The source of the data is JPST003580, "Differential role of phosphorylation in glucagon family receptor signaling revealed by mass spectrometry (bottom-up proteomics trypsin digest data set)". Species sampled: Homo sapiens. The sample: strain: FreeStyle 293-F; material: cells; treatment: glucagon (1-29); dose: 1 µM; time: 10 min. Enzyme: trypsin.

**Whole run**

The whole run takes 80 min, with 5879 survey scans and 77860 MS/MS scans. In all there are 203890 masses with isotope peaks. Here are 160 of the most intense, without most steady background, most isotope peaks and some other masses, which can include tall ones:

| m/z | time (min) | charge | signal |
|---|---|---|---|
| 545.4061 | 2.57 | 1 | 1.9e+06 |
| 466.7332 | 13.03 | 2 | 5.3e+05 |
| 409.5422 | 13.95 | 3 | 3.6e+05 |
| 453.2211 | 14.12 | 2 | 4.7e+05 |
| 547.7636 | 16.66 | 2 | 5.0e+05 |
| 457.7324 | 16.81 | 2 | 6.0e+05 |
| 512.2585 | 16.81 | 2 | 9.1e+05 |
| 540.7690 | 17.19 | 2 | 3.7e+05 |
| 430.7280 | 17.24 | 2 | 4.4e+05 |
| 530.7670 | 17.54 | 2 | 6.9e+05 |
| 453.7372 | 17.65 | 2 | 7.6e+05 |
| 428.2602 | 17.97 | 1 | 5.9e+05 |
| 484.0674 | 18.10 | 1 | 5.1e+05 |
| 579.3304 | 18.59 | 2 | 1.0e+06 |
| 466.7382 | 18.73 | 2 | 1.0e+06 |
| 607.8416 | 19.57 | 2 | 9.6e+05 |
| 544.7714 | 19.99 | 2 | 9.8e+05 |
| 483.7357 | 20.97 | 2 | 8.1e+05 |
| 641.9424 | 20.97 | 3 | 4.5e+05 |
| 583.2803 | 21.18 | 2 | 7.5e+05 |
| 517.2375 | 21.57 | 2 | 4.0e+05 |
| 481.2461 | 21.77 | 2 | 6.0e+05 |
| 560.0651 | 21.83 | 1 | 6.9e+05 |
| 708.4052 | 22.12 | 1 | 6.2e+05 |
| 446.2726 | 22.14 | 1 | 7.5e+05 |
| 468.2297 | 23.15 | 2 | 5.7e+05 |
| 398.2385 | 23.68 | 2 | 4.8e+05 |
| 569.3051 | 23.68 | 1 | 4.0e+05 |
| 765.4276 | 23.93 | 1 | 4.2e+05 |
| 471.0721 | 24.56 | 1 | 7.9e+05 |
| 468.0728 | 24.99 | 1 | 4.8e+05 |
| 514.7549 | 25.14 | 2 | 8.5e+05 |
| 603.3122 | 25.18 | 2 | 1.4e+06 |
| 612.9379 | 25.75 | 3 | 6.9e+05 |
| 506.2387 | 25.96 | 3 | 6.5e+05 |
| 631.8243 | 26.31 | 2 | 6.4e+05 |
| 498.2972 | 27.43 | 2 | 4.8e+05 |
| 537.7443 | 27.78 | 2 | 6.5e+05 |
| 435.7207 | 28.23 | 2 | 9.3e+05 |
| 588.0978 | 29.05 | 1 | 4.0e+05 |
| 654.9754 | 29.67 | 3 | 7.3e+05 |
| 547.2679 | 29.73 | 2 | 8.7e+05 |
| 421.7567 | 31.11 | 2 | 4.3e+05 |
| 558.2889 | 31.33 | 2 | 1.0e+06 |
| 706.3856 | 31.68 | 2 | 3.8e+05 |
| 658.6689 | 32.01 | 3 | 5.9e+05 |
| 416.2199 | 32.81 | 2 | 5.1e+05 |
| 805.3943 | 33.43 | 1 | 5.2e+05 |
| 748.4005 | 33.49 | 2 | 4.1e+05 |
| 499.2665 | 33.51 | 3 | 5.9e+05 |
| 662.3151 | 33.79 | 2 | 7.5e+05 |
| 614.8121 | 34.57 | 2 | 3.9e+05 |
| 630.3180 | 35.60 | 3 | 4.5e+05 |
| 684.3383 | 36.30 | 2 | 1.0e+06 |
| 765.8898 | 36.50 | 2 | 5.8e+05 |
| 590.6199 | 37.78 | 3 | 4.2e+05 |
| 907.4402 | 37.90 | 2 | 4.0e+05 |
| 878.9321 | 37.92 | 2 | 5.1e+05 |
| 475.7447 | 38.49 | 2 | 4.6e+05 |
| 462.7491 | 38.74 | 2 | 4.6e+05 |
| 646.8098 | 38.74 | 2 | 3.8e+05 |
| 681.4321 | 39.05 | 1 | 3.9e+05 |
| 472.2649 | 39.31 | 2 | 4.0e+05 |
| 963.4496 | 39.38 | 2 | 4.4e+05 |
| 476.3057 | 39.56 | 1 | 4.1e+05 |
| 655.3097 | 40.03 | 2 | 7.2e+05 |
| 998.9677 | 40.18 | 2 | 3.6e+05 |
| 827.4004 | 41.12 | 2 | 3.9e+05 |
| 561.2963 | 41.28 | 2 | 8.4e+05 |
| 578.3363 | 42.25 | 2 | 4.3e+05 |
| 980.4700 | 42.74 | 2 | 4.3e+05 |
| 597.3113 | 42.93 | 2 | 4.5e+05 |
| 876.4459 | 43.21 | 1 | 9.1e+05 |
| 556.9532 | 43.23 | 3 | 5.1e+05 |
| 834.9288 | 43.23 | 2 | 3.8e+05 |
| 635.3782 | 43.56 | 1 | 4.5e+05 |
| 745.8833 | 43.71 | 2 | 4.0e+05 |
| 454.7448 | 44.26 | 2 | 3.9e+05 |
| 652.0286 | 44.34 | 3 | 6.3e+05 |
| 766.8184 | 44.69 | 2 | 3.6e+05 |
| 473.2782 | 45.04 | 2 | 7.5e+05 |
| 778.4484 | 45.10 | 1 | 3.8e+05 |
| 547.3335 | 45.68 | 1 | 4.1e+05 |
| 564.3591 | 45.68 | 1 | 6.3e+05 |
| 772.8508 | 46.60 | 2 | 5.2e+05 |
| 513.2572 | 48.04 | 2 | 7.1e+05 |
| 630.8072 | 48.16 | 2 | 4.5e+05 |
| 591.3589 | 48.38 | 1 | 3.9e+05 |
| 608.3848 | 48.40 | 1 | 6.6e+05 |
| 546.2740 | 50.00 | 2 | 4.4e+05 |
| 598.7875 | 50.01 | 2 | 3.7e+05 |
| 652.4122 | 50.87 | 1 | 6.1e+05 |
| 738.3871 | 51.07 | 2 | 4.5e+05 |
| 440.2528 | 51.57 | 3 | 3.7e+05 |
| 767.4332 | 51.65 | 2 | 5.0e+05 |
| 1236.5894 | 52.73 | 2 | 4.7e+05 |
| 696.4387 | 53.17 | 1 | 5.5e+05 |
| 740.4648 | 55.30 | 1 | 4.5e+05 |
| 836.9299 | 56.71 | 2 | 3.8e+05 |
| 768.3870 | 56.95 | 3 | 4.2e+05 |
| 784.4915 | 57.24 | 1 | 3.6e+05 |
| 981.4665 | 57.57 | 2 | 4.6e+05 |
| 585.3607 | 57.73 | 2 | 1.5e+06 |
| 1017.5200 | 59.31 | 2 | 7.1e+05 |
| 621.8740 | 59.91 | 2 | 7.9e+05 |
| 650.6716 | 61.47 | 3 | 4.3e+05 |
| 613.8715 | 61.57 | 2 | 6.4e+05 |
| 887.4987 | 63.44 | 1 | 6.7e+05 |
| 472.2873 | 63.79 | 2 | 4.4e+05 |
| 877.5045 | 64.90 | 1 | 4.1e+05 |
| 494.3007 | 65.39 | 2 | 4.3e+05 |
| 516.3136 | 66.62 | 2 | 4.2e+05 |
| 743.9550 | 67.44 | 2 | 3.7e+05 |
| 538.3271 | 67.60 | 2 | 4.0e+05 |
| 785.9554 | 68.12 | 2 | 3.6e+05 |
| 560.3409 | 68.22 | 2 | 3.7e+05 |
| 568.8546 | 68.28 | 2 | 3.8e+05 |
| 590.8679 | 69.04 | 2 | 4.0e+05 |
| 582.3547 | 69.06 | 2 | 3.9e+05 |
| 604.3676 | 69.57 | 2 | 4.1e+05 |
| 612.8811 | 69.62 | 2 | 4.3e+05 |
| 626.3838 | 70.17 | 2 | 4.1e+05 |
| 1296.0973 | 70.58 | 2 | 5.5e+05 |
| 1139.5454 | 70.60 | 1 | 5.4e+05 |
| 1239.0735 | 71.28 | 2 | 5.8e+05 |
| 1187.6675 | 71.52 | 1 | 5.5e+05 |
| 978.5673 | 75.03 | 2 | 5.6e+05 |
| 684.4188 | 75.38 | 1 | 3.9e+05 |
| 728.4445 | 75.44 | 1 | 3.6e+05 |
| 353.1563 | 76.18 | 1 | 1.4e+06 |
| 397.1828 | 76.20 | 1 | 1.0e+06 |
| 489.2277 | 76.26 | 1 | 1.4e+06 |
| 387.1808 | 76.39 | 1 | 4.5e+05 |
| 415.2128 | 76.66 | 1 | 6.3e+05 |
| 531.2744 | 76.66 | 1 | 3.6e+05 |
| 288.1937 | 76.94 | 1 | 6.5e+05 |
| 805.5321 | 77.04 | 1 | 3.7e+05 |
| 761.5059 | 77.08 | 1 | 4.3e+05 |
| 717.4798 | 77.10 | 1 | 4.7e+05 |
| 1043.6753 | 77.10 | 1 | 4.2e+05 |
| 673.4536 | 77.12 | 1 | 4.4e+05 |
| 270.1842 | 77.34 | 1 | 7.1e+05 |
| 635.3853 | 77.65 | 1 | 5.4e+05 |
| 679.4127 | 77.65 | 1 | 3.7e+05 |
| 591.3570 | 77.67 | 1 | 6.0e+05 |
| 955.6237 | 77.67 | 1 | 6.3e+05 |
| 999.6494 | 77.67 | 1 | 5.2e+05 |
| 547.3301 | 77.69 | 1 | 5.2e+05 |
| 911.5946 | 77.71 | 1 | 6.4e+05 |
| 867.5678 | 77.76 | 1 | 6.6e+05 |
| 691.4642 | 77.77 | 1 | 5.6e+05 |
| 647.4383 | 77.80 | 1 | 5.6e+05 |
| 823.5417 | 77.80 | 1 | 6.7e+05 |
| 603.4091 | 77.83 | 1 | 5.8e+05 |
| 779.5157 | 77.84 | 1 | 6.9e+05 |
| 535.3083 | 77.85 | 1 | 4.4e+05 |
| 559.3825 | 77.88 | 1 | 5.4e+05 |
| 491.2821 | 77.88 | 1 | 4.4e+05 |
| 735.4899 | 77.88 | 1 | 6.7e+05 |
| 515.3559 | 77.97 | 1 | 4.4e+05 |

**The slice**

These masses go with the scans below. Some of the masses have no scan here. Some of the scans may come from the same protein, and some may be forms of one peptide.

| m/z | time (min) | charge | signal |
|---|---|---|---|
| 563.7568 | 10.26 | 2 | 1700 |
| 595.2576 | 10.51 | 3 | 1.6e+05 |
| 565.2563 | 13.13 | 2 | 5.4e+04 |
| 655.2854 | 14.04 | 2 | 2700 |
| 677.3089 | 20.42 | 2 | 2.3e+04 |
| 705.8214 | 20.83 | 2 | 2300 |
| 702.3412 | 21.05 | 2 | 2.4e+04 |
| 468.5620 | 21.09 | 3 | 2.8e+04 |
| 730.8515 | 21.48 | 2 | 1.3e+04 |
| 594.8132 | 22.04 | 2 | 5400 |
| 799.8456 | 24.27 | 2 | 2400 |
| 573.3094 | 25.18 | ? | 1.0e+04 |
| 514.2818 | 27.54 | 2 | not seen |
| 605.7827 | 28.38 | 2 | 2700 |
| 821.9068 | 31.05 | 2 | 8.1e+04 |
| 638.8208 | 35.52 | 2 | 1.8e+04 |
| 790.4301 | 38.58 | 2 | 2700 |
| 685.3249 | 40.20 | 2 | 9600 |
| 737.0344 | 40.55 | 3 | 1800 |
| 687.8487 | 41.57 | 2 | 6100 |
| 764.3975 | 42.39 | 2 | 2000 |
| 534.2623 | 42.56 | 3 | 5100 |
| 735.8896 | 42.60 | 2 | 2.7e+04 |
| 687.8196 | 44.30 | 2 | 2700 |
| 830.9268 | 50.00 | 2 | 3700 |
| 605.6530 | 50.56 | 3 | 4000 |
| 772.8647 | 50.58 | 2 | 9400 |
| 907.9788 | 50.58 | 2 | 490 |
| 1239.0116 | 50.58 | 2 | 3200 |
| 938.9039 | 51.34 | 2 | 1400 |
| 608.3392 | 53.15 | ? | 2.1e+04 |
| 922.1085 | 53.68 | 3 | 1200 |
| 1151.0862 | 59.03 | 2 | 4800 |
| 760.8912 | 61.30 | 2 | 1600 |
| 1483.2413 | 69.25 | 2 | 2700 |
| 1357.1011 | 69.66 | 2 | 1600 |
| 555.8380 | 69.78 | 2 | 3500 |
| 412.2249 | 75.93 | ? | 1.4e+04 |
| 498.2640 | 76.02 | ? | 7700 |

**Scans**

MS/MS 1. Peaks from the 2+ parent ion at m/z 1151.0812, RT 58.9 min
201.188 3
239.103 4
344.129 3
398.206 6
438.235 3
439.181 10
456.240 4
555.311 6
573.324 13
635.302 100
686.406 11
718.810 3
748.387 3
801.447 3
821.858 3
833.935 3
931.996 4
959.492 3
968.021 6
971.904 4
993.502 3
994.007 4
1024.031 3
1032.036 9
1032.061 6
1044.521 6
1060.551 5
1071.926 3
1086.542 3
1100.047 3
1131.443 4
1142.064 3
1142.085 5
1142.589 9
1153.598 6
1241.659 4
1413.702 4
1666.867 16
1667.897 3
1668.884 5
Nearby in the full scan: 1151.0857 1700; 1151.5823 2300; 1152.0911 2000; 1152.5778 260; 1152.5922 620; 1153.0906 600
Interpretation: TLTGTVIDSGDGVTHVIPVAEGY
Match probability: 0.99
Competing matches: none close
Identified fragments: 239.103 = y2; 439.181 = y4; 456.240 = b5-H2O; 555.311 = b6-H2O; 573.324 = b6; 635.302 = y6; 686.406 = b7; 748.387 = y7; 833.935 = b17 2+; 931.996 = b19 2+; 993.502 = y20 2+; 994.007 = y20 2+ iso1; 1032.036 = b21 2+; 1060.551 = b22 2+; 1142.085 = p-H2O 2+; 1142.589 = p-H2O 2+ iso1; 1241.659 = y12; 1413.702 = y14; 1666.867 = b17

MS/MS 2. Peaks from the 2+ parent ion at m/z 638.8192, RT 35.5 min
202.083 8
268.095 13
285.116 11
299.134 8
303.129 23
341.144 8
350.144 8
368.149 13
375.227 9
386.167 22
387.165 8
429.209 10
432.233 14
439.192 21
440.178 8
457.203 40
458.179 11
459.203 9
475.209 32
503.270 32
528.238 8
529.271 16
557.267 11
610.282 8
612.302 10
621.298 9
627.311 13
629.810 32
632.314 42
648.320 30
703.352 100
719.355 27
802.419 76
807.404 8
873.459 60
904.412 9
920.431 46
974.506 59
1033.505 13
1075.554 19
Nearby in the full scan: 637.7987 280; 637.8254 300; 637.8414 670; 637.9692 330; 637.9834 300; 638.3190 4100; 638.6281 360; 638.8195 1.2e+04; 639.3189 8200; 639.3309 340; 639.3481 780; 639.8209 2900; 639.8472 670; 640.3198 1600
Interpretation: SNTTAVAEAWAR
Match probability: 0.99
Competing matches: none close
Identified fragments: 202.083 = b2; 285.116 = b3-H2O; 303.129 = b3; 386.167 = b4-H2O; 387.165 = internal EAW; 432.233 = y3; 457.203 = b5-H2O; 475.209 = b5; 503.270 = y4; 529.271 = y10-H2O 2+; 627.311 = b7-H2O; 629.810 = p-H2O 2+; 632.314 = y5; 703.352 = y6; 802.419 = y7; 873.459 = y8; 974.506 = y9; 1075.554 = y10

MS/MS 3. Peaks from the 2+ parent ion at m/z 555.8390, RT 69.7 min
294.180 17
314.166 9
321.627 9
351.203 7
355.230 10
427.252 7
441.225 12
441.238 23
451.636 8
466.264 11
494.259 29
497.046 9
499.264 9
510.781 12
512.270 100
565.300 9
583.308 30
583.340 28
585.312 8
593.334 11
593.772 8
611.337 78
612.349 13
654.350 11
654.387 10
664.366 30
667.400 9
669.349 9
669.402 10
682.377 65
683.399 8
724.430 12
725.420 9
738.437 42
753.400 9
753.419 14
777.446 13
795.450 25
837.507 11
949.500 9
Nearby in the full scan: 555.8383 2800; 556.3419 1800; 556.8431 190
Interpretation: ILPTLEAVAAL
Match probability: 0.55
Competing matches: none close
Identified fragments: 667.400 = b6; 738.437 = b7; 837.507 = b8

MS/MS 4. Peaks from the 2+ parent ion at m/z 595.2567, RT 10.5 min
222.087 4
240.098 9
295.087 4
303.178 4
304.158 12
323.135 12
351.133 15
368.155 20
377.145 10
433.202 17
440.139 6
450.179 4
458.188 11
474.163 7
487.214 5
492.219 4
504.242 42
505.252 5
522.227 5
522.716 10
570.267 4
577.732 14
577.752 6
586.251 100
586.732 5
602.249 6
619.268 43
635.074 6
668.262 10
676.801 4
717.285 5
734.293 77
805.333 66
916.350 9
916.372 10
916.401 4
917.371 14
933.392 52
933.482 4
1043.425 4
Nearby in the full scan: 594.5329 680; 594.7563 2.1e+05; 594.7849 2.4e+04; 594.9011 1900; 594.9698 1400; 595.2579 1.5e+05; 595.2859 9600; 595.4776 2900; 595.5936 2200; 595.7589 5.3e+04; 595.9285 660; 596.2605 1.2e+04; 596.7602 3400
Interpretation: QQQADDAEER
Match probability: 0.99
Competing matches: none close
Identified fragments: 240.098 = b2-NH3; 304.158 = y2; 368.155 = b3-NH3; 433.202 = y3; 458.188 = y8-H2O 2+; 487.214 = y4-NH3; 504.242 = y4; 522.227 = y9-H2O 2+; 522.716 = y9-NH3 2+; 586.251 = p-H2O 2+; 602.249 = y5-NH3; 619.268 = y5; 668.262 = b6-H2O; 734.293 = y6; 805.333 = y7; 916.372 = y8-NH3; 933.392 = y8; 1043.425 = y9-H2O

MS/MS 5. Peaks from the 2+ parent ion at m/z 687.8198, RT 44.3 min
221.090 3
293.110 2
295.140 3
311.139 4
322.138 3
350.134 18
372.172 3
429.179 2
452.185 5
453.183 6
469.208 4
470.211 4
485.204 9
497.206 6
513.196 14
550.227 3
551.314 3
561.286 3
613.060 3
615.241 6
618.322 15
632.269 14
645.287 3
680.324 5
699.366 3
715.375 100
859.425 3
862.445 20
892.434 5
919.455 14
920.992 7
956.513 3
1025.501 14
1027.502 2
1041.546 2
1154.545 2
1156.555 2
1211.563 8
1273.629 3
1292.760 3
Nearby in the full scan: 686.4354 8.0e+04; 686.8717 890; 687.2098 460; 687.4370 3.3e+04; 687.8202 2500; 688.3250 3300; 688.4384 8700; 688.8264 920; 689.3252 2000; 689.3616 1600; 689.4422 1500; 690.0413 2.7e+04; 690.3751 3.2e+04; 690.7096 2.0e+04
Interpretation: YGEYFPGTGDLR
Match probability: 0.99
Competing matches: none close
Identified fragments: 221.090 = b2; 311.139 = internal YF; 322.138 = a3; 350.134 = b3; 485.204 = a4; 497.206 = internal GEYF; 513.196 = b4; 618.322 = y6; 715.375 = y7; 862.445 = y8; 1025.501 = y9; 1154.545 = y10; 1211.563 = y11

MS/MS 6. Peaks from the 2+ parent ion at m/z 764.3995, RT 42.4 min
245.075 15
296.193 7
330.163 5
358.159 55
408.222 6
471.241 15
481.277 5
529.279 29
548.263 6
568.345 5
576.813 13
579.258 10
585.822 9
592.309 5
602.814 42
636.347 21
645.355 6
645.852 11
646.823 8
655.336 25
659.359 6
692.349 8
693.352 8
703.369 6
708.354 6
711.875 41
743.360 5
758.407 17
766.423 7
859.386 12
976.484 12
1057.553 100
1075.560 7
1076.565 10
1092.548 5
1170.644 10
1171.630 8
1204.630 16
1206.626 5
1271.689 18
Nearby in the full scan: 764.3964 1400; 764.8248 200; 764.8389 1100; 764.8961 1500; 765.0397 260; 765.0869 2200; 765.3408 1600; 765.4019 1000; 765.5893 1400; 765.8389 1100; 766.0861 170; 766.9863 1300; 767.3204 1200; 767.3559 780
Interpretation: DEILPTTPISE[+57.0215]QK
Match probability: 0.35
Competing matches: none close
Identified fragments: 245.075 = b2; 330.163 = a3; 358.159 = b3; 471.241 = b4; 529.279 = y9 2+; 548.263 = y4; 576.813 = y10-H2O 2+; 585.822 = y10 2+; 758.407 = y6; 1057.553 = y9; 1170.644 = y10

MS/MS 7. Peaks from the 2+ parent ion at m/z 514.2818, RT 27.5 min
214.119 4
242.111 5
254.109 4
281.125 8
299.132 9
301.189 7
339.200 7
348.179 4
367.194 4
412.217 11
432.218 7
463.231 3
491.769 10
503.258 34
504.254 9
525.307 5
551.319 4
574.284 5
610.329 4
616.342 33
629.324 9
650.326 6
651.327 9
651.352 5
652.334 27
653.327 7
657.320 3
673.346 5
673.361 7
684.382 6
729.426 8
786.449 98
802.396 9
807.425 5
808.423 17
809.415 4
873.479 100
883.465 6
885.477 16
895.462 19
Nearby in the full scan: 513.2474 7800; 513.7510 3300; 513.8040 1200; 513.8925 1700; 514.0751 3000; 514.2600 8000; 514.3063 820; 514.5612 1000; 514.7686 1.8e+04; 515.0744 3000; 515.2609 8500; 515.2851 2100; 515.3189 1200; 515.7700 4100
Interpretation: unidentified

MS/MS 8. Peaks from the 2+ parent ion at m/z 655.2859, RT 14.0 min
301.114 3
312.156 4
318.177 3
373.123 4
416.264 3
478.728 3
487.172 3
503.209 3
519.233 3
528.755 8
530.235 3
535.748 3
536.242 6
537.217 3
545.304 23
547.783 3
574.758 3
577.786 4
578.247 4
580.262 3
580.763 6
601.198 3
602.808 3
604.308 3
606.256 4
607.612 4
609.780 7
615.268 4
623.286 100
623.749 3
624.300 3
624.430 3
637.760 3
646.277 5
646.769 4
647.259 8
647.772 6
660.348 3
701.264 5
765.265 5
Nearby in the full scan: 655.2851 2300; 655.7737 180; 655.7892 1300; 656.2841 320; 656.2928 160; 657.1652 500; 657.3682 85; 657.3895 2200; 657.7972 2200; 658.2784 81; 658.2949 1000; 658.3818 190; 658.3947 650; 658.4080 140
Interpretation: [+57.0215]-C[+57.0215]REM[+15.9949]DEQIR
Match probability: 0.30
Competing matches: none close
Identified fragments: 416.264 = y3; 503.209 = b3; 545.304 = y4; 623.286 = p-CH4SO 2+; 646.277 = p-H2O 2+; 646.769 = p-NH3 2+; 701.264 = b5-CH4SO; 765.265 = b5

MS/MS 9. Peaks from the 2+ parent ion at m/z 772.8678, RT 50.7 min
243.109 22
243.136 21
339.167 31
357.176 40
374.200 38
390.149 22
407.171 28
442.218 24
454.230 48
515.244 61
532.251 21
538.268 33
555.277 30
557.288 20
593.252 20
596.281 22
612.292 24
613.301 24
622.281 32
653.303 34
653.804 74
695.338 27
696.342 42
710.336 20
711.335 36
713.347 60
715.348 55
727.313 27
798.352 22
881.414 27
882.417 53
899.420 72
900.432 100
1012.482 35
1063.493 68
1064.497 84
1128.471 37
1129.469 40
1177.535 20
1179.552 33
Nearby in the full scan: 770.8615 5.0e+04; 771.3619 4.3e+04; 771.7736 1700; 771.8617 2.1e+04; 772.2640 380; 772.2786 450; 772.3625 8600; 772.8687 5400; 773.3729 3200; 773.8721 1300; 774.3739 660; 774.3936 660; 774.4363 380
Interpretation: AVTNEPEEEELATL
Match probability: 0.60
Competing matches: none close
Identified fragments: 515.244 = b5; 612.292 = b6; 1012.482 = y9-H2O; 1128.471 = b10; 1129.469 = b10 iso1

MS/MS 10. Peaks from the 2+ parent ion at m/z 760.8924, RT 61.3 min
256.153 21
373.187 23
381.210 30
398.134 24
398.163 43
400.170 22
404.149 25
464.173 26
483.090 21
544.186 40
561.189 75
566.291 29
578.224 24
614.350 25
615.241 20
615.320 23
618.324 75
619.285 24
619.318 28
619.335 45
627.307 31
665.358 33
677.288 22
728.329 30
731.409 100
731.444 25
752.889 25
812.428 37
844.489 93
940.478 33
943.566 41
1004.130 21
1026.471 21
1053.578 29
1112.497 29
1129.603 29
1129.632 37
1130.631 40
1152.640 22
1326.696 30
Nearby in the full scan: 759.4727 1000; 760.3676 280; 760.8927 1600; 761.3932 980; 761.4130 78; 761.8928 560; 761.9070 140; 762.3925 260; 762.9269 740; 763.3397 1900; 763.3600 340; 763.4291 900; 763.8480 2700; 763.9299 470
Interpretation: GGYNGEVILGDIWK
Match probability: 0.90
Competing matches: none close
Identified fragments: 561.189 = b6-NH3; 578.224 = b6; 618.324 = y5; 677.288 = b7; 731.409 = y6; 844.489 = y7; 943.566 = y8; 1129.632 = y10; 1130.631 = y10 iso1

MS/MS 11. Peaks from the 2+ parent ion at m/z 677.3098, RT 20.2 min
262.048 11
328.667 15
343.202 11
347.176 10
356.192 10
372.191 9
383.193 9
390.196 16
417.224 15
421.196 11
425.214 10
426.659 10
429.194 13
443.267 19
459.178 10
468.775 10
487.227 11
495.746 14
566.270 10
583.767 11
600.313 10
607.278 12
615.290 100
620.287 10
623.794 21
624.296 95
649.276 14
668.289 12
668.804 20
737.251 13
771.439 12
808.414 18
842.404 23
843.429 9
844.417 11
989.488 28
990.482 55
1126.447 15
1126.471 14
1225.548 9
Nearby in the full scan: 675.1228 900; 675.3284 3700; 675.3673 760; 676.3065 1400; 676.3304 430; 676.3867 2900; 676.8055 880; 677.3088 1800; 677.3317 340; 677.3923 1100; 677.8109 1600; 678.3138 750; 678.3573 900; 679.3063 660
Interpretation: KVDVDEYDENK
Match probability: 0.90
Competing matches: none close
Identified fragments: 343.202 = b3; 372.191 = y3-H2O; 390.196 = y3; 668.289 = y5; 668.804 = p-NH3 2+; 1126.447 = y9

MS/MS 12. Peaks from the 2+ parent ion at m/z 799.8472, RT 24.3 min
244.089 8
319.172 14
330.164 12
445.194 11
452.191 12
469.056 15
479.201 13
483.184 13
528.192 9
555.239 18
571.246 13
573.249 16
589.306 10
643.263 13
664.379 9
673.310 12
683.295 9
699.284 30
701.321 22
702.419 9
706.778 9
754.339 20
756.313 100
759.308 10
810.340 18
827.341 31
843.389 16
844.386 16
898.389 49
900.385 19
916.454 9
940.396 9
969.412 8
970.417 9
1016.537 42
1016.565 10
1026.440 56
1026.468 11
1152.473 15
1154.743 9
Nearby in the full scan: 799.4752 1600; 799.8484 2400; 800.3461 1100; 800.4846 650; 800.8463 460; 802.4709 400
Interpretation: SIEDQGAAAGGYC[+57.0215]GSR
Match probability: 0.99
Competing matches: none close
Identified fragments: 319.172 = y3; 330.164 = b3; 445.194 = b4; 479.201 = y4; 555.239 = b5-H2O; 573.249 = b5; 673.310 = a7; 683.295 = b7-H2O; 699.284 = y6; 701.321 = b7; 754.339 = b8-H2O; 756.313 = y7; 827.341 = y8; 843.389 = b9; 844.386 = b9 iso1; 898.389 = y9; 940.396 = b11-NH3; 969.412 = y10; 970.417 = y10 iso1; 1026.440 = y11

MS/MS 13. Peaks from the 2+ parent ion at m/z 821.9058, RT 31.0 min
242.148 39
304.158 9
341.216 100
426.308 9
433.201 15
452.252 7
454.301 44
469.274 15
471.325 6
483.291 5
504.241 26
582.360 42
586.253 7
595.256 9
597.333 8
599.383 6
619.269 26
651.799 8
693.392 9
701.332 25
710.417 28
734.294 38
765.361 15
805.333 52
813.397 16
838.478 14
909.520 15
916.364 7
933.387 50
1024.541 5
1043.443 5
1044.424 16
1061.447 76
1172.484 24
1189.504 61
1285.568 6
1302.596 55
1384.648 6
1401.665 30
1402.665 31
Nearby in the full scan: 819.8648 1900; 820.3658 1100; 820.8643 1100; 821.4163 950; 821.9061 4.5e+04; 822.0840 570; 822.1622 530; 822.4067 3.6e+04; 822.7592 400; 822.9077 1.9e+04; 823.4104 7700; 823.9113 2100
Compared with scan 4, the neutral mass is about 453.30 Da heavier. Recurring here: that scan's y2, y3, y4, y5, y6, y7 and y8.
Interpretation: IQVLQQQADDAEER
Match probability: 0.99
Competing matches: none close
Identified fragments: 242.148 = b2; 304.158 = y2; 341.216 = b3; 426.308 = a4; 433.201 = y3; 454.301 = b4; 469.274 = internal QVLQ; 504.241 = y4; 582.360 = b5; 586.253 = y10-H2O 2+; 595.256 = y10 2+; 619.269 = y5; 651.799 = y11 2+; 693.392 = b6-NH3; 701.332 = y12 2+; 710.417 = b6; 734.294 = y6; 765.361 = y13 2+; 805.333 = y7; 813.397 = p-NH3 2+; 838.478 = b7; 909.520 = b8; 916.364 = y8-NH3; 933.387 = y8; 1024.541 = b9; 1043.443 = y9-H2O; 1044.424 = y9-NH3; 1061.447 = y9; 1172.484 = y10-NH3; 1189.504 = y10; 1285.568 = y11-NH3; 1302.596 = y11; 1401.665 = y12; 1402.665 = y12 iso1

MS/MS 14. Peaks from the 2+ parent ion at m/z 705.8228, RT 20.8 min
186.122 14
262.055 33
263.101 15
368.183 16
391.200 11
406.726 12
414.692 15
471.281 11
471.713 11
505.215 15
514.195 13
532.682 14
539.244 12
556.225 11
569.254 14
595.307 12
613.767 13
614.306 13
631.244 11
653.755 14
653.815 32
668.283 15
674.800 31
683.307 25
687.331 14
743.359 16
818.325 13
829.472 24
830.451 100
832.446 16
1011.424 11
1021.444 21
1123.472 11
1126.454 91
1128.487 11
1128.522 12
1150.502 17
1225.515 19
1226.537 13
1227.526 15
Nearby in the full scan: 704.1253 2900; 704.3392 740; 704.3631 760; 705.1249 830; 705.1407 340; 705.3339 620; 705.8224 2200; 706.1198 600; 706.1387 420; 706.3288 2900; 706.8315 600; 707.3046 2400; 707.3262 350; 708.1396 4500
Interpretation: [+57.0215]-KVDVDEYDENK
Match probability: 0.70
Competing matches: K[+57.0215]VDVDEYDENK, probability 0.15
Localization is not certain.
Identified fragments, assuming the first: 186.122 = b1; 505.215 = y4; 614.306 = b5; 668.283 = y5; 743.359 = b6; 1011.424 = y8; 1021.444 = b8; 1126.454 = y9; 1150.502 = b9; 1225.515 = y10

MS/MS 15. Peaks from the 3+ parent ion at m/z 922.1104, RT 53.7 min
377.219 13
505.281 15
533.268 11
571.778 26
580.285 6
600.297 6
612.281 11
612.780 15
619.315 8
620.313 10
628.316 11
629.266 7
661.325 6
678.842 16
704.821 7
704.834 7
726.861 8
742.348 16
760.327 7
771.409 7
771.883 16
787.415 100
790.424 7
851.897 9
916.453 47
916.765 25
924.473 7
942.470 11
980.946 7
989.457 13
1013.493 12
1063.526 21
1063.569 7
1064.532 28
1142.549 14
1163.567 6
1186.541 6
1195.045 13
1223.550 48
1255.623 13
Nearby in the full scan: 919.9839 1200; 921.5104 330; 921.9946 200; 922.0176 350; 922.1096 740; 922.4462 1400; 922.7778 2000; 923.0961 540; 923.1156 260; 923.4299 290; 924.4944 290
Interpretation: AYHEQLTVAEITNAC[+57.0215]FEPANQMVK
Match probability: 0.99
Competing matches: none close
Identified fragments: 377.219 = y3; 505.281 = y4; 571.778 = b10 2+; 612.281 = y10 2+; 612.780 = y10 2+ iso1; 619.315 = y5; 628.316 = b11 2+; 629.266 = b5; 678.842 = b12 2+; 704.821 = y12 2+; 726.861 = b13-H2O 2+; 742.348 = b6; 787.415 = y7; 916.453 = y8; 924.473 = b8-H2O; 942.470 = b8; 980.946 = b17-NH3 2+; 989.457 = b17 2+; 1013.493 = b9; 1063.526 = y9; 1142.549 = b10; 1223.550 = y10; 1255.623 = b11

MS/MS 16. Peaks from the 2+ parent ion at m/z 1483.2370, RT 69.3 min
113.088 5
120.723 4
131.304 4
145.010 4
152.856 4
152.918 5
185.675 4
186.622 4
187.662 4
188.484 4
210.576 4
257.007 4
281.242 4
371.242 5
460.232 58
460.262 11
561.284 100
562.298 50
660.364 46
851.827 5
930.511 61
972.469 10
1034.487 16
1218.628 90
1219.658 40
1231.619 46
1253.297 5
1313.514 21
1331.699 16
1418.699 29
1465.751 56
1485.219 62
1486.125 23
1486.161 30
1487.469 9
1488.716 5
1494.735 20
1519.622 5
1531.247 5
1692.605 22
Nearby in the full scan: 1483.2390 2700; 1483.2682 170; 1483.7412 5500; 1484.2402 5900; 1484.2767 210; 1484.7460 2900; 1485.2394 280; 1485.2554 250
Interpretation: ILGQEGDASYLASEISTWDGVIVTPSEK
Match probability: 0.60
Competing matches: none close
Identified fragments: 460.232 = y4; 561.284 = y5; 660.364 = y6; 1034.487 = b10; 1331.699 = y12; 1418.699 = y13

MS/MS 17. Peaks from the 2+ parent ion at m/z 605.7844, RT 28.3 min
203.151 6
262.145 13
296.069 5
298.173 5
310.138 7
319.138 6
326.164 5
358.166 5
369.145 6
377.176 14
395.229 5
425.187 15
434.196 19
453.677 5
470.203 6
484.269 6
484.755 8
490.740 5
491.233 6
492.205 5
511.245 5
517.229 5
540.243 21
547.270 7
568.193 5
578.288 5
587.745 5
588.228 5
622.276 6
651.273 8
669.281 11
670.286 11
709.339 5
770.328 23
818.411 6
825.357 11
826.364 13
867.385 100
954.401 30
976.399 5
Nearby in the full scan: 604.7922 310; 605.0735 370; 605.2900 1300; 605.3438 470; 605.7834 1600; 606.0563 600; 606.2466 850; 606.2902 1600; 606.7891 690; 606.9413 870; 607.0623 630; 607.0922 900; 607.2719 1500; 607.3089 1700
Interpretation: ETLPTEYDSR
Match probability: 0.99
Competing matches: none close
Identified fragments: 377.176 = y3; 425.187 = y7-H2O 2+; 434.196 = y7 2+; 490.740 = y8 2+; 540.243 = y4; 651.273 = y5-H2O; 669.281 = y5; 770.328 = y6; 867.385 = y7

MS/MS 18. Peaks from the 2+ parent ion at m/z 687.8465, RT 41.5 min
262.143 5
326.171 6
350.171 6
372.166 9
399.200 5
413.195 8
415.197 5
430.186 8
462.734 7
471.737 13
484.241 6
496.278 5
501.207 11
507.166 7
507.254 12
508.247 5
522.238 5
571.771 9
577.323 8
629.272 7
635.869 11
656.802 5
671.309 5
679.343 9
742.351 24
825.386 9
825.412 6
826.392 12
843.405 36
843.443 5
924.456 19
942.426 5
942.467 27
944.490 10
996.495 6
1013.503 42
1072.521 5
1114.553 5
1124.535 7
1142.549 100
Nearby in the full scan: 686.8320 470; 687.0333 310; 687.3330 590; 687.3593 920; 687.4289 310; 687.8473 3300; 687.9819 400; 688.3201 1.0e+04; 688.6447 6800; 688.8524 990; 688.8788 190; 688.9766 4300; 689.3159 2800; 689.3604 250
Against scan 15, this peptide measures about 1389.63 Da lighter. Recurring here: that scan's b5, b6, b8, b9, b10 and b10 2+.
Interpretation: AYHEQLTVAEIT
Match probability: 0.99
Competing matches: none close
Identified fragments: 372.166 = b3; 413.195 = b7-H2O 2+; 462.734 = b8-H2O 2+; 471.737 = b8 2+; 501.207 = b4; 507.254 = b9 2+; 508.247 = internal HEQL; 571.771 = b10 2+; 629.272 = b5; 742.351 = b6; 825.386 = b7-H2O; 843.405 = b7; 924.456 = b8-H2O; 942.467 = b8; 1013.503 = b9; 1114.553 = a10; 1124.535 = b10-H2O; 1142.549 = b10

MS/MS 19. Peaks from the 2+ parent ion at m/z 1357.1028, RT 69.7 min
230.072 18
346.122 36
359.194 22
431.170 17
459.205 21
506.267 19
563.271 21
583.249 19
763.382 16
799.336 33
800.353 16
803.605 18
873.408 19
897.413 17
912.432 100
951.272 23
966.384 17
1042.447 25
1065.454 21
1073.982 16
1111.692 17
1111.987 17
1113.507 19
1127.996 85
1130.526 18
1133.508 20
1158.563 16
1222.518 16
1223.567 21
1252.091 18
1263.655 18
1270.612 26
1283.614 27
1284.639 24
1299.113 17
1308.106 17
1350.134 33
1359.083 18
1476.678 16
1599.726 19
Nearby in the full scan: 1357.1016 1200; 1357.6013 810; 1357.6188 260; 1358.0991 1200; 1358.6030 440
Interpretation: DTEIPNELPYNDYFEYFGPDFK
Match probability: 0.90
Competing matches: none close
Identified fragments: 346.122 = b3; 459.205 = b4; 799.336 = b7; 873.408 = y7; 912.432 = b8; 1127.996 = y18 2+

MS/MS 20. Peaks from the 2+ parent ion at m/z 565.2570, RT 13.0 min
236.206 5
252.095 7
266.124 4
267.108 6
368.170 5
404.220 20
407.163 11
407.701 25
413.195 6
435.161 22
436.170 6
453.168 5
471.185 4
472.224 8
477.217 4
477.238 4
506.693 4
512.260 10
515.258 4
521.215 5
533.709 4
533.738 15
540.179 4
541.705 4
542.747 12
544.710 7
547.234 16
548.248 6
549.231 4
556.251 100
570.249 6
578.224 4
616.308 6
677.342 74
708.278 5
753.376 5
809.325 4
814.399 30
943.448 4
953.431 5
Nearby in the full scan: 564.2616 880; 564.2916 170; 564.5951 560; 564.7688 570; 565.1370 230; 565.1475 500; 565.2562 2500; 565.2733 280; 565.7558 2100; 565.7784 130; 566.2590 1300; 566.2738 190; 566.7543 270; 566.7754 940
Interpretation: [+57.0215]-EEHLC[+57.0215]TQR
Match probability: 0.75
Competing matches: E[+57.0215]EHLC[+57.0215]TQR, probability 0.15
Localization is not certain.
Identified fragments, assuming the first: 267.108 = internal EH; 404.220 = y3; 407.701 = y6 2+; 435.161 = b3-H2O; 453.168 = b3; 472.224 = y7 2+; 547.234 = y4-NH3; 548.248 = b4-H2O; 556.251 = p-H2O 2+; 677.342 = y5; 708.278 = b5-H2O; 809.325 = b6-H2O; 814.399 = y6; 943.448 = y7

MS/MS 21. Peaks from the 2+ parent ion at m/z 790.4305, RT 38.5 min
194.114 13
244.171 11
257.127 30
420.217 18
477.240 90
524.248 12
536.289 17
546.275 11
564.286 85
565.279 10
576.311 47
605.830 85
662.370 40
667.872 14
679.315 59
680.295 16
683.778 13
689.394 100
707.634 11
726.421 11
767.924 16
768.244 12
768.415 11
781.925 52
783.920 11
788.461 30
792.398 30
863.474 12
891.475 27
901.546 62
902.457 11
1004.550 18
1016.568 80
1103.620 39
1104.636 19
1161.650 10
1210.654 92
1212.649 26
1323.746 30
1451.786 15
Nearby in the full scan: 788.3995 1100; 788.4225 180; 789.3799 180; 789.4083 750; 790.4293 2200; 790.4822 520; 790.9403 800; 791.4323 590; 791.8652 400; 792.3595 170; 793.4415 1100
Interpretation: [+57.0215]-EQIHNLEDRLKK
Match probability: 0.25
Competing matches: TEYRLIVENLSSR, probability 0.05
Identified fragments, assuming the first: 679.315 = b5; 788.461 = y6; 792.398 = b6; 901.546 = y7

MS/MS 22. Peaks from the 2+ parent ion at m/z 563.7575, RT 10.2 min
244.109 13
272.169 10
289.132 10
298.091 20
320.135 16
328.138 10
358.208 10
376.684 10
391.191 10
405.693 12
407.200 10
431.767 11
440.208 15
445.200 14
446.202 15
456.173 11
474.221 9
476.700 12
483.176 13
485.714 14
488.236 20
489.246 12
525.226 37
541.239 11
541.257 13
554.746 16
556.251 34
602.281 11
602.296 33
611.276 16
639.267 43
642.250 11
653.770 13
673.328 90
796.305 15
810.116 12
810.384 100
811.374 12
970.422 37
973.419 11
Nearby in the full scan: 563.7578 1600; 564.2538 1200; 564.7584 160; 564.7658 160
Interpretation: [+57.0215]-VC[+57.0215]HANPSER
Match probability: 0.80
Competing matches: none close
Identified fragments: 289.132 = a2; 320.135 = b5 2+; 391.191 = y3; 405.693 = y7 2+; 476.700 = b8 2+; 483.176 = internal C[+57.0215]HAN; 485.714 = y8 2+; 525.226 = b4; 554.746 = p-H2O 2+; 602.296 = y5; 611.276 = a5; 639.267 = b5; 673.328 = y6; 810.384 = y7; 970.422 = y8

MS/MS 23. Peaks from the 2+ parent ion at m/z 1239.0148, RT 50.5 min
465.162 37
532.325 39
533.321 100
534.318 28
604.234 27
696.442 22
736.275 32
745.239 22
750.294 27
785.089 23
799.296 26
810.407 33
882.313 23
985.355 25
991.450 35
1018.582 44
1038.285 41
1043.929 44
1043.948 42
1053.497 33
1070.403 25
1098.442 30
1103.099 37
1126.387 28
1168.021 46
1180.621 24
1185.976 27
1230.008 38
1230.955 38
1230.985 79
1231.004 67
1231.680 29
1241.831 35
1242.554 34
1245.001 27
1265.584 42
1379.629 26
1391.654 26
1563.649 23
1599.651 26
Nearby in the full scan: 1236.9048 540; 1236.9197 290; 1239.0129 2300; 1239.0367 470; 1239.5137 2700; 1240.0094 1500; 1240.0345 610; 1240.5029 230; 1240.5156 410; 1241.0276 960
Interpretation: GGYNPDYDESGGPDNEDYPLFR
Match probability: 0.90
Competing matches: none close
Identified fragments: 532.325 = y4; 604.234 = b6; 810.407 = y6; 882.313 = b8; 1053.497 = y8; 1230.008 = p-H2O 2+; 1265.584 = y10; 1379.629 = y12

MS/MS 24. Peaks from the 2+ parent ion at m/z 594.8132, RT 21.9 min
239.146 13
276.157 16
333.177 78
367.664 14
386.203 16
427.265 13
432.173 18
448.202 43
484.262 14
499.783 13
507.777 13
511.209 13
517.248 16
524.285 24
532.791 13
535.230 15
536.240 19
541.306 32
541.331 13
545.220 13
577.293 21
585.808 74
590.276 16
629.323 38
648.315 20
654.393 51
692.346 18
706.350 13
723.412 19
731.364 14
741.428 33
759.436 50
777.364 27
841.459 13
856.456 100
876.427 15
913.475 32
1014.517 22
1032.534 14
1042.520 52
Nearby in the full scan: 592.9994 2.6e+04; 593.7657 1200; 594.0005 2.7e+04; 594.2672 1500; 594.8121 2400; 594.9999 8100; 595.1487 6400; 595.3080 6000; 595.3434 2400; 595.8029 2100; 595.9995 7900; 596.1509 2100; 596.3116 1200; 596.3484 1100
Interpretation: no peptide assigned

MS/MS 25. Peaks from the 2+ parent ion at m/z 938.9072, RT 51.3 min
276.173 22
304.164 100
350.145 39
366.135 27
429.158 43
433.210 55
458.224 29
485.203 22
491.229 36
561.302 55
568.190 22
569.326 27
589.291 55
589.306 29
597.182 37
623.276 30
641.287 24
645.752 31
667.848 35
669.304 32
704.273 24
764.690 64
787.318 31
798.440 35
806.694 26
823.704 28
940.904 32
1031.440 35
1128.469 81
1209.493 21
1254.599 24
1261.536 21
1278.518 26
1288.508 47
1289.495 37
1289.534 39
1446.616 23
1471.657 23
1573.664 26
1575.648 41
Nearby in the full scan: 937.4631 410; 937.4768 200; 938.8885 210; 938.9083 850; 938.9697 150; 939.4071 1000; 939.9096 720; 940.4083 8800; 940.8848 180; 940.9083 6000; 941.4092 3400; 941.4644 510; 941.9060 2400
Interpretation: [+57.0215]-FVEGVC[+57.0215]PFC[+57.0215]GYEEAR
Match probability: 0.40
Competing matches: none close
Identified fragments: 276.173 = a2; 304.164 = b2; 433.210 = b3; 561.302 = a5; 589.291 = b5; 787.318 = y13 2+; 1031.440 = y8; 1128.469 = y9; 1288.508 = y10; 1573.664 = y13

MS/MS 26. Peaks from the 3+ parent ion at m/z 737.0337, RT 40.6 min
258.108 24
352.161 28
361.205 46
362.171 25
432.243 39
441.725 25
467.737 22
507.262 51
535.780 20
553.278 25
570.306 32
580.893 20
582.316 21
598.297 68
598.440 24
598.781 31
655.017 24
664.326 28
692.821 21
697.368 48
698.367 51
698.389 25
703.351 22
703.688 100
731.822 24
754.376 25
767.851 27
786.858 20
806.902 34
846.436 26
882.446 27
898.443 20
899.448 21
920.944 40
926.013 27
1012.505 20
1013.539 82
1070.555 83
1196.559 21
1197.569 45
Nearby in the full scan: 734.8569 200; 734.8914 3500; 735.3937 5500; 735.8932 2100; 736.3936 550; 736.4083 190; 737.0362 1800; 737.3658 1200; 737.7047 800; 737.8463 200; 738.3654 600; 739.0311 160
Interpretation: VHDFVVGQQEGPADQVAADVK
Match probability: 0.90
Competing matches: none close
Identified fragments: 258.108 = internal QE; 352.161 = b3; 361.205 = y3; 362.171 = internal DFV; 432.243 = y4; 441.725 = b8 2+; 507.262 = y10 2+; 535.780 = y11 2+; 570.306 = a5; 598.297 = b5; 598.781 = b11 2+; 664.326 = y13 2+; 697.368 = b6; 731.822 = b14-NH3 2+; 754.376 = b7; 882.446 = b8; 899.448 = y9-NH3; 920.944 = y18-NH3 2+; 1013.539 = y10; 1070.555 = y11; 1196.559 = b11

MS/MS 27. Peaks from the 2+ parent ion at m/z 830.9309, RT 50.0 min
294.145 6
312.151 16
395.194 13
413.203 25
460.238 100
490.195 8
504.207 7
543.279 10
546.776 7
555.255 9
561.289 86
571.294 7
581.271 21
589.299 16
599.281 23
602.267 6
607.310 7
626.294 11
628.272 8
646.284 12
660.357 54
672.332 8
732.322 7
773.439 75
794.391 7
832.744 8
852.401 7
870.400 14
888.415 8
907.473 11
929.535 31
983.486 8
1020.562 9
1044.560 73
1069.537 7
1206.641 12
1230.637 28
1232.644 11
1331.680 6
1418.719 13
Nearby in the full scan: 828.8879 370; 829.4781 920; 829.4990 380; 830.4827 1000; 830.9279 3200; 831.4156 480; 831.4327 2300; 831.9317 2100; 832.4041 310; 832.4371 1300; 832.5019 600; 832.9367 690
Interpretation: EISTWDGVIVTPSEK
Match probability: 0.99
Competing matches: none close
Identified fragments: 413.203 = b4-H2O; 460.238 = y4; 490.195 = internal STWD; 543.279 = y5-H2O; 561.289 = y5; 599.281 = b5-H2O; 607.310 = y11-NH3 2+; 660.357 = y6; 732.322 = b6; 773.439 = y7; 870.400 = b8-H2O; 888.415 = b8; 929.535 = y9; 983.486 = b9-H2O; 1044.560 = y10; 1230.637 = y11; 1331.680 = y12; 1418.719 = y13

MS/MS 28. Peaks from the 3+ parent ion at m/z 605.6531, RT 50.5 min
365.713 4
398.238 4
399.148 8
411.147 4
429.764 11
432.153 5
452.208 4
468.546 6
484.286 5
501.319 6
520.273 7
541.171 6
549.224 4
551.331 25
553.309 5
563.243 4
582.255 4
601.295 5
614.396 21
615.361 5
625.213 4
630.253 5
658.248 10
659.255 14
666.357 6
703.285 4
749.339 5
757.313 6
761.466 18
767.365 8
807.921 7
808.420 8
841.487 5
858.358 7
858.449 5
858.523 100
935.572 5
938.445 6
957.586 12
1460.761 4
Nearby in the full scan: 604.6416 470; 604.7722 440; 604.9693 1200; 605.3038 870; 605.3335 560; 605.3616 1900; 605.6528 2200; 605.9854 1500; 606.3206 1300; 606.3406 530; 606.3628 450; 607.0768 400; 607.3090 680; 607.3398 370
Interpretation: TVGPEDC[+57.0215]VVPFLTRPK
Match probability: 0.99
Competing matches: none close
Identified fragments: 429.764 = y7 2+; 484.286 = y4-NH3; 501.319 = y4; 614.396 = y5; 615.361 = internal PFLTR; 666.357 = y11 2+; 761.466 = y6; 807.921 = y14 2+; 808.420 = y14 2+ iso1; 841.487 = y7-NH3; 858.358 = b8; 858.523 = y7; 957.586 = y8; 1460.761 = y12

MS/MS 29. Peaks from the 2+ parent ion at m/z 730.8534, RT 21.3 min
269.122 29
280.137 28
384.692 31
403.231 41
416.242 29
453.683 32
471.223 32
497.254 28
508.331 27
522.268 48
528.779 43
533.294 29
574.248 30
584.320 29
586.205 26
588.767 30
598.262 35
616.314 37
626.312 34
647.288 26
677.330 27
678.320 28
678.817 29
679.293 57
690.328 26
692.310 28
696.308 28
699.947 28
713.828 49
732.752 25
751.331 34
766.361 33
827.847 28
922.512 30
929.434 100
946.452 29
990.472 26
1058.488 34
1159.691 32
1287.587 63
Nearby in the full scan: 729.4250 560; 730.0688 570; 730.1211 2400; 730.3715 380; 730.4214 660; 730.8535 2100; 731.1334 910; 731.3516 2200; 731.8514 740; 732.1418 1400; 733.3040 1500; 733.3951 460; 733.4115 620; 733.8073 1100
Interpretation: [+57.0215]-RAGELTEDEVER
Match probability: 0.35
Competing matches: RAGE[+57.0215]LTEDEVER, probability 0.25
Localization is not certain.
Identified fragments, assuming the first: 403.231 = y3; 471.223 = b4; 584.320 = b5; 588.767 = y10 2+; 647.288 = y5; 929.434 = b8; 990.472 = y8; 1058.488 = b9

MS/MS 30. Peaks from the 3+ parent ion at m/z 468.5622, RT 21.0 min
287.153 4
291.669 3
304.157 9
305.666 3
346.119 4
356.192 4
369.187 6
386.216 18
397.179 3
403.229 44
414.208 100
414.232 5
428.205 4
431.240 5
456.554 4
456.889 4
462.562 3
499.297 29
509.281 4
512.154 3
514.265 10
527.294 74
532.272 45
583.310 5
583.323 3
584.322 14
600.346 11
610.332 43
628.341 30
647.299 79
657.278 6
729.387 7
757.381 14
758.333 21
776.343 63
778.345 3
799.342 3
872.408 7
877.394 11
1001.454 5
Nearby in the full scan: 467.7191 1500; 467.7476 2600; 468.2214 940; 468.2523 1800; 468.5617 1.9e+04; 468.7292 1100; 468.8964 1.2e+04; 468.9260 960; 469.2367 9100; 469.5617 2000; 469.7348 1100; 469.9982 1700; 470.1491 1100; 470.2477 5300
Interpretation: RAGELTEDEVER
Match probability: 0.99
Competing matches: none close
Identified fragments: 304.157 = y2; 305.666 = b6-H2O 2+; 386.216 = a4; 397.179 = b4-NH3; 403.229 = y3; 414.208 = b4; 462.562 = p-H2O 3+; 499.297 = a5; 509.281 = b5-H2O; 514.265 = y4-H2O; 527.294 = b5; 532.272 = y4; 600.346 = a6; 610.332 = b6-H2O; 628.341 = b6; 647.299 = y5; 729.387 = a7; 757.381 = b7; 758.333 = y6-H2O; 776.343 = y6; 872.408 = b8; 877.394 = y7; 1001.454 = b9

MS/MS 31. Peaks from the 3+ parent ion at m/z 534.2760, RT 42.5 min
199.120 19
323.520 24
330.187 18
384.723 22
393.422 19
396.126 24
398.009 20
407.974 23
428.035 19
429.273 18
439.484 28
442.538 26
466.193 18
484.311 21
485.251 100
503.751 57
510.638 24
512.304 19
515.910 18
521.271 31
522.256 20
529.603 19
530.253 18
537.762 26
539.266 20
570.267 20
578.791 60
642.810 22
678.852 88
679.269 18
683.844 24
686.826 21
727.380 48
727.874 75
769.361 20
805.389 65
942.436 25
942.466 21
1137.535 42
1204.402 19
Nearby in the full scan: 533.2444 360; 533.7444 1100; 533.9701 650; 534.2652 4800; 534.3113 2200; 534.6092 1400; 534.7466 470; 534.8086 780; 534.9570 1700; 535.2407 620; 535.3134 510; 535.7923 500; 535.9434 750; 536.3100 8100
Interpretation: FPSLLTHNENMVAK
Match probability: 0.99
Competing matches: none close
Identified fragments: 485.251 = y13 3+; 522.256 = y9 2+; 578.791 = y10 2+; 642.810 = b11 2+; 678.852 = y12 2+; 727.380 = y13 2+; 805.389 = y7; 942.436 = y8

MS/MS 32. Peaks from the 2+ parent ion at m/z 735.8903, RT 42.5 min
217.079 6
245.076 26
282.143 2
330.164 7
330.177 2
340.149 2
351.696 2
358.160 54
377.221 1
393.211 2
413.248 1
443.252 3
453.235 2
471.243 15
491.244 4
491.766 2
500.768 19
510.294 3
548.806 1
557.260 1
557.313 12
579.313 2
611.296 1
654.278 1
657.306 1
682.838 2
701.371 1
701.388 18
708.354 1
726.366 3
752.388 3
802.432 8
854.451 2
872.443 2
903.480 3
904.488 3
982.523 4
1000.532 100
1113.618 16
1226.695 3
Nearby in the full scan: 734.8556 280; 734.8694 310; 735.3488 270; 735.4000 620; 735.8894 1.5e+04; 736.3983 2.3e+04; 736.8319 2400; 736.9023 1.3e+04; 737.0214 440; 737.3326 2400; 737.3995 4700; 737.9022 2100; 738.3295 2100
Interpretation: DEILPTTPISEQK
Match probability: 0.99
Competing matches: none close
Identified fragments: 217.079 = a2; 245.076 = b2; 330.164 = a3; 340.149 = b3-H2O; 358.160 = b3; 393.211 = y7-NH3 2+; 443.252 = a4; 453.235 = b4-H2O; 471.243 = b4; 491.244 = y4; 491.766 = y9-H2O 2+; 500.768 = y9 2+; 510.294 = internal PTTPI; 548.806 = y10-NH3 2+; 557.313 = y10 2+; 701.388 = y6; 752.388 = b7-H2O; 802.432 = y7; 903.480 = y8; 904.488 = y8 iso1; 982.523 = y9-H2O; 1000.532 = y9; 1113.618 = y10; 1226.695 = y11

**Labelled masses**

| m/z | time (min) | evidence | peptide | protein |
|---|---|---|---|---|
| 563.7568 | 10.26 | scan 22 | [+57.0215]-VC[+57.0215]HANPSER (uncertain) | COPB1, if the peptide is right |
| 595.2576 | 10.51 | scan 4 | QQQADDAEER | TPM3 (or a close relative) |
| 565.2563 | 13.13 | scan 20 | [+57.0215]-EEHLC[+57.0215]TQR (site uncertain) | TPM3 |
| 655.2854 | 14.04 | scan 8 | [+57.0215]-C[+57.0215]REM[+15.9949]DEQIR (only a guess) | TPM3 (or a close relative), if the peptide is right |
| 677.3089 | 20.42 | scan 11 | KVDVDEYDENK | ARPC5 |
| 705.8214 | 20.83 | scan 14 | [+57.0215]-KVDVDEYDENK (site uncertain) | ARPC5 |
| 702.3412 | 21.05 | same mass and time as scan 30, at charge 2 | RAGELTEDEVER | RPS18 |
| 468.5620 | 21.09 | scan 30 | RAGELTEDEVER | RPS18 |
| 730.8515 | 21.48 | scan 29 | [+57.0215]-RAGELTEDEVER (only a guess) | RPS18, if the peptide is right |
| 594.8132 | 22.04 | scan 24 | no label | - |
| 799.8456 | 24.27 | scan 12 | SIEDQGAAAGGYC[+57.0215]GSR | SLC1A5 |
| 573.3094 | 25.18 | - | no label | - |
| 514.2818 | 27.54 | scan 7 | no label | - |
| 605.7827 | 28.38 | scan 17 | ETLPTEYDSR | PSMC3 |
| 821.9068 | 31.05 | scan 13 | IQVLQQQADDAEER | TPM3 (or a close relative) |
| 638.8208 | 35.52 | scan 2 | SNTTAVAEAWAR | TUBA1C |
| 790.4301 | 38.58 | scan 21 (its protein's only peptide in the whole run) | [+57.0215]-EQIHNLEDRLKK (only a guess) | GOLGA4, if the peptide is right (rests on one peptide) |
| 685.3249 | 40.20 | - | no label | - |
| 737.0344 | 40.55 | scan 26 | VHDFVVGQQEGPADQVAADVK | MMS19 |
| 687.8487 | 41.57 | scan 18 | AYHEQLTVAEIT | TUBA1C |
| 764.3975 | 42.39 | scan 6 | DEILPTTPISE[+57.0215]QK (only a guess) | RPS3, if the peptide is right |
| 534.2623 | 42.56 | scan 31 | FPSLLTHNENMVAK | RPL10A |
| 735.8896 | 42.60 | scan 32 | DEILPTTPISEQK | RPS3 |
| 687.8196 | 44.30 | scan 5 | YGEYFPGTGDLR | HDAC1 (or a close relative) |
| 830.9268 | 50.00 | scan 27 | EISTWDGVIVTPSEK | ILF2 |
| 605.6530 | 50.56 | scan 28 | TVGPEDC[+57.0215]VVPFLTRPK | MARS1 |
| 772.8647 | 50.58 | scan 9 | AVTNEPEEEELATL (uncertain) | MARS1, if the peptide is right |
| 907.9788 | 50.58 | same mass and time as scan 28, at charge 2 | TVGPEDC[+57.0215]VVPFLTRPK | MARS1 |
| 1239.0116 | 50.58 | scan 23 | GGYNPDYDESGGPDNEDYPLFR | KLHDC10 |
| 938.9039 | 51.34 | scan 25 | [+57.0215]-FVEGVC[+57.0215]PFC[+57.0215]GYEEAR (only a guess) | MARS1, if the peptide is right |
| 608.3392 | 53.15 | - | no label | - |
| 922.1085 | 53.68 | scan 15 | AYHEQLTVAEITNAC[+57.0215]FEPANQMVK | TUBA1C |
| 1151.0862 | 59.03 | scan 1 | TLTGTVIDSGDGVTHVIPVAEGY | ACTR3 |
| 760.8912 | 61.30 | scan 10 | GGYNGEVILGDIWK | KLHDC10 |
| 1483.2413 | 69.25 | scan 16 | ILGQEGDASYLASEISTWDGVIVTPSEK (uncertain) | ILF2, if the peptide is right |
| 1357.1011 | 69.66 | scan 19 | DTEIPNELPYNDYFEYFGPDFK | HDAC1 |
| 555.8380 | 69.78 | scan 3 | ILPTLEAVAAL (uncertain) | ILF2, if the peptide is right |
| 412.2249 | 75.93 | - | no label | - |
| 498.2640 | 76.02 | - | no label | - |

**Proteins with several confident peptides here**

- Scans 2, 15 and 18: 3 peptides of Tubulin alpha-1C chain (TUBA1C, Q9BQE3). These scans cover residues 281-304 and 379-390 of its 449 residues.
- Scans 4, 13 and 20: 3 peptides of Isoform 2 of Tropomyosin alpha-3 chain (TPM3, P06753-2). These scans cover residues 14-27 and 229-236 of its 248 residues. 2 of the peptides could also come from a close relative. Scan 8 may belong here too.
- Scans 5 and 19: 2 peptides of Histone deacetylase 1 (HDAC1, Q13547). These scans cover residues 201-212 and 321-342 of its 482 residues. 1 of the peptides could also come from a close relative.
- Scans 10 and 23: 2 peptides of Kelch domain-containing protein 10 (KLHDC10, Q6PID8). These scans cover residues 108-129 and 332-345 of its 442 residues.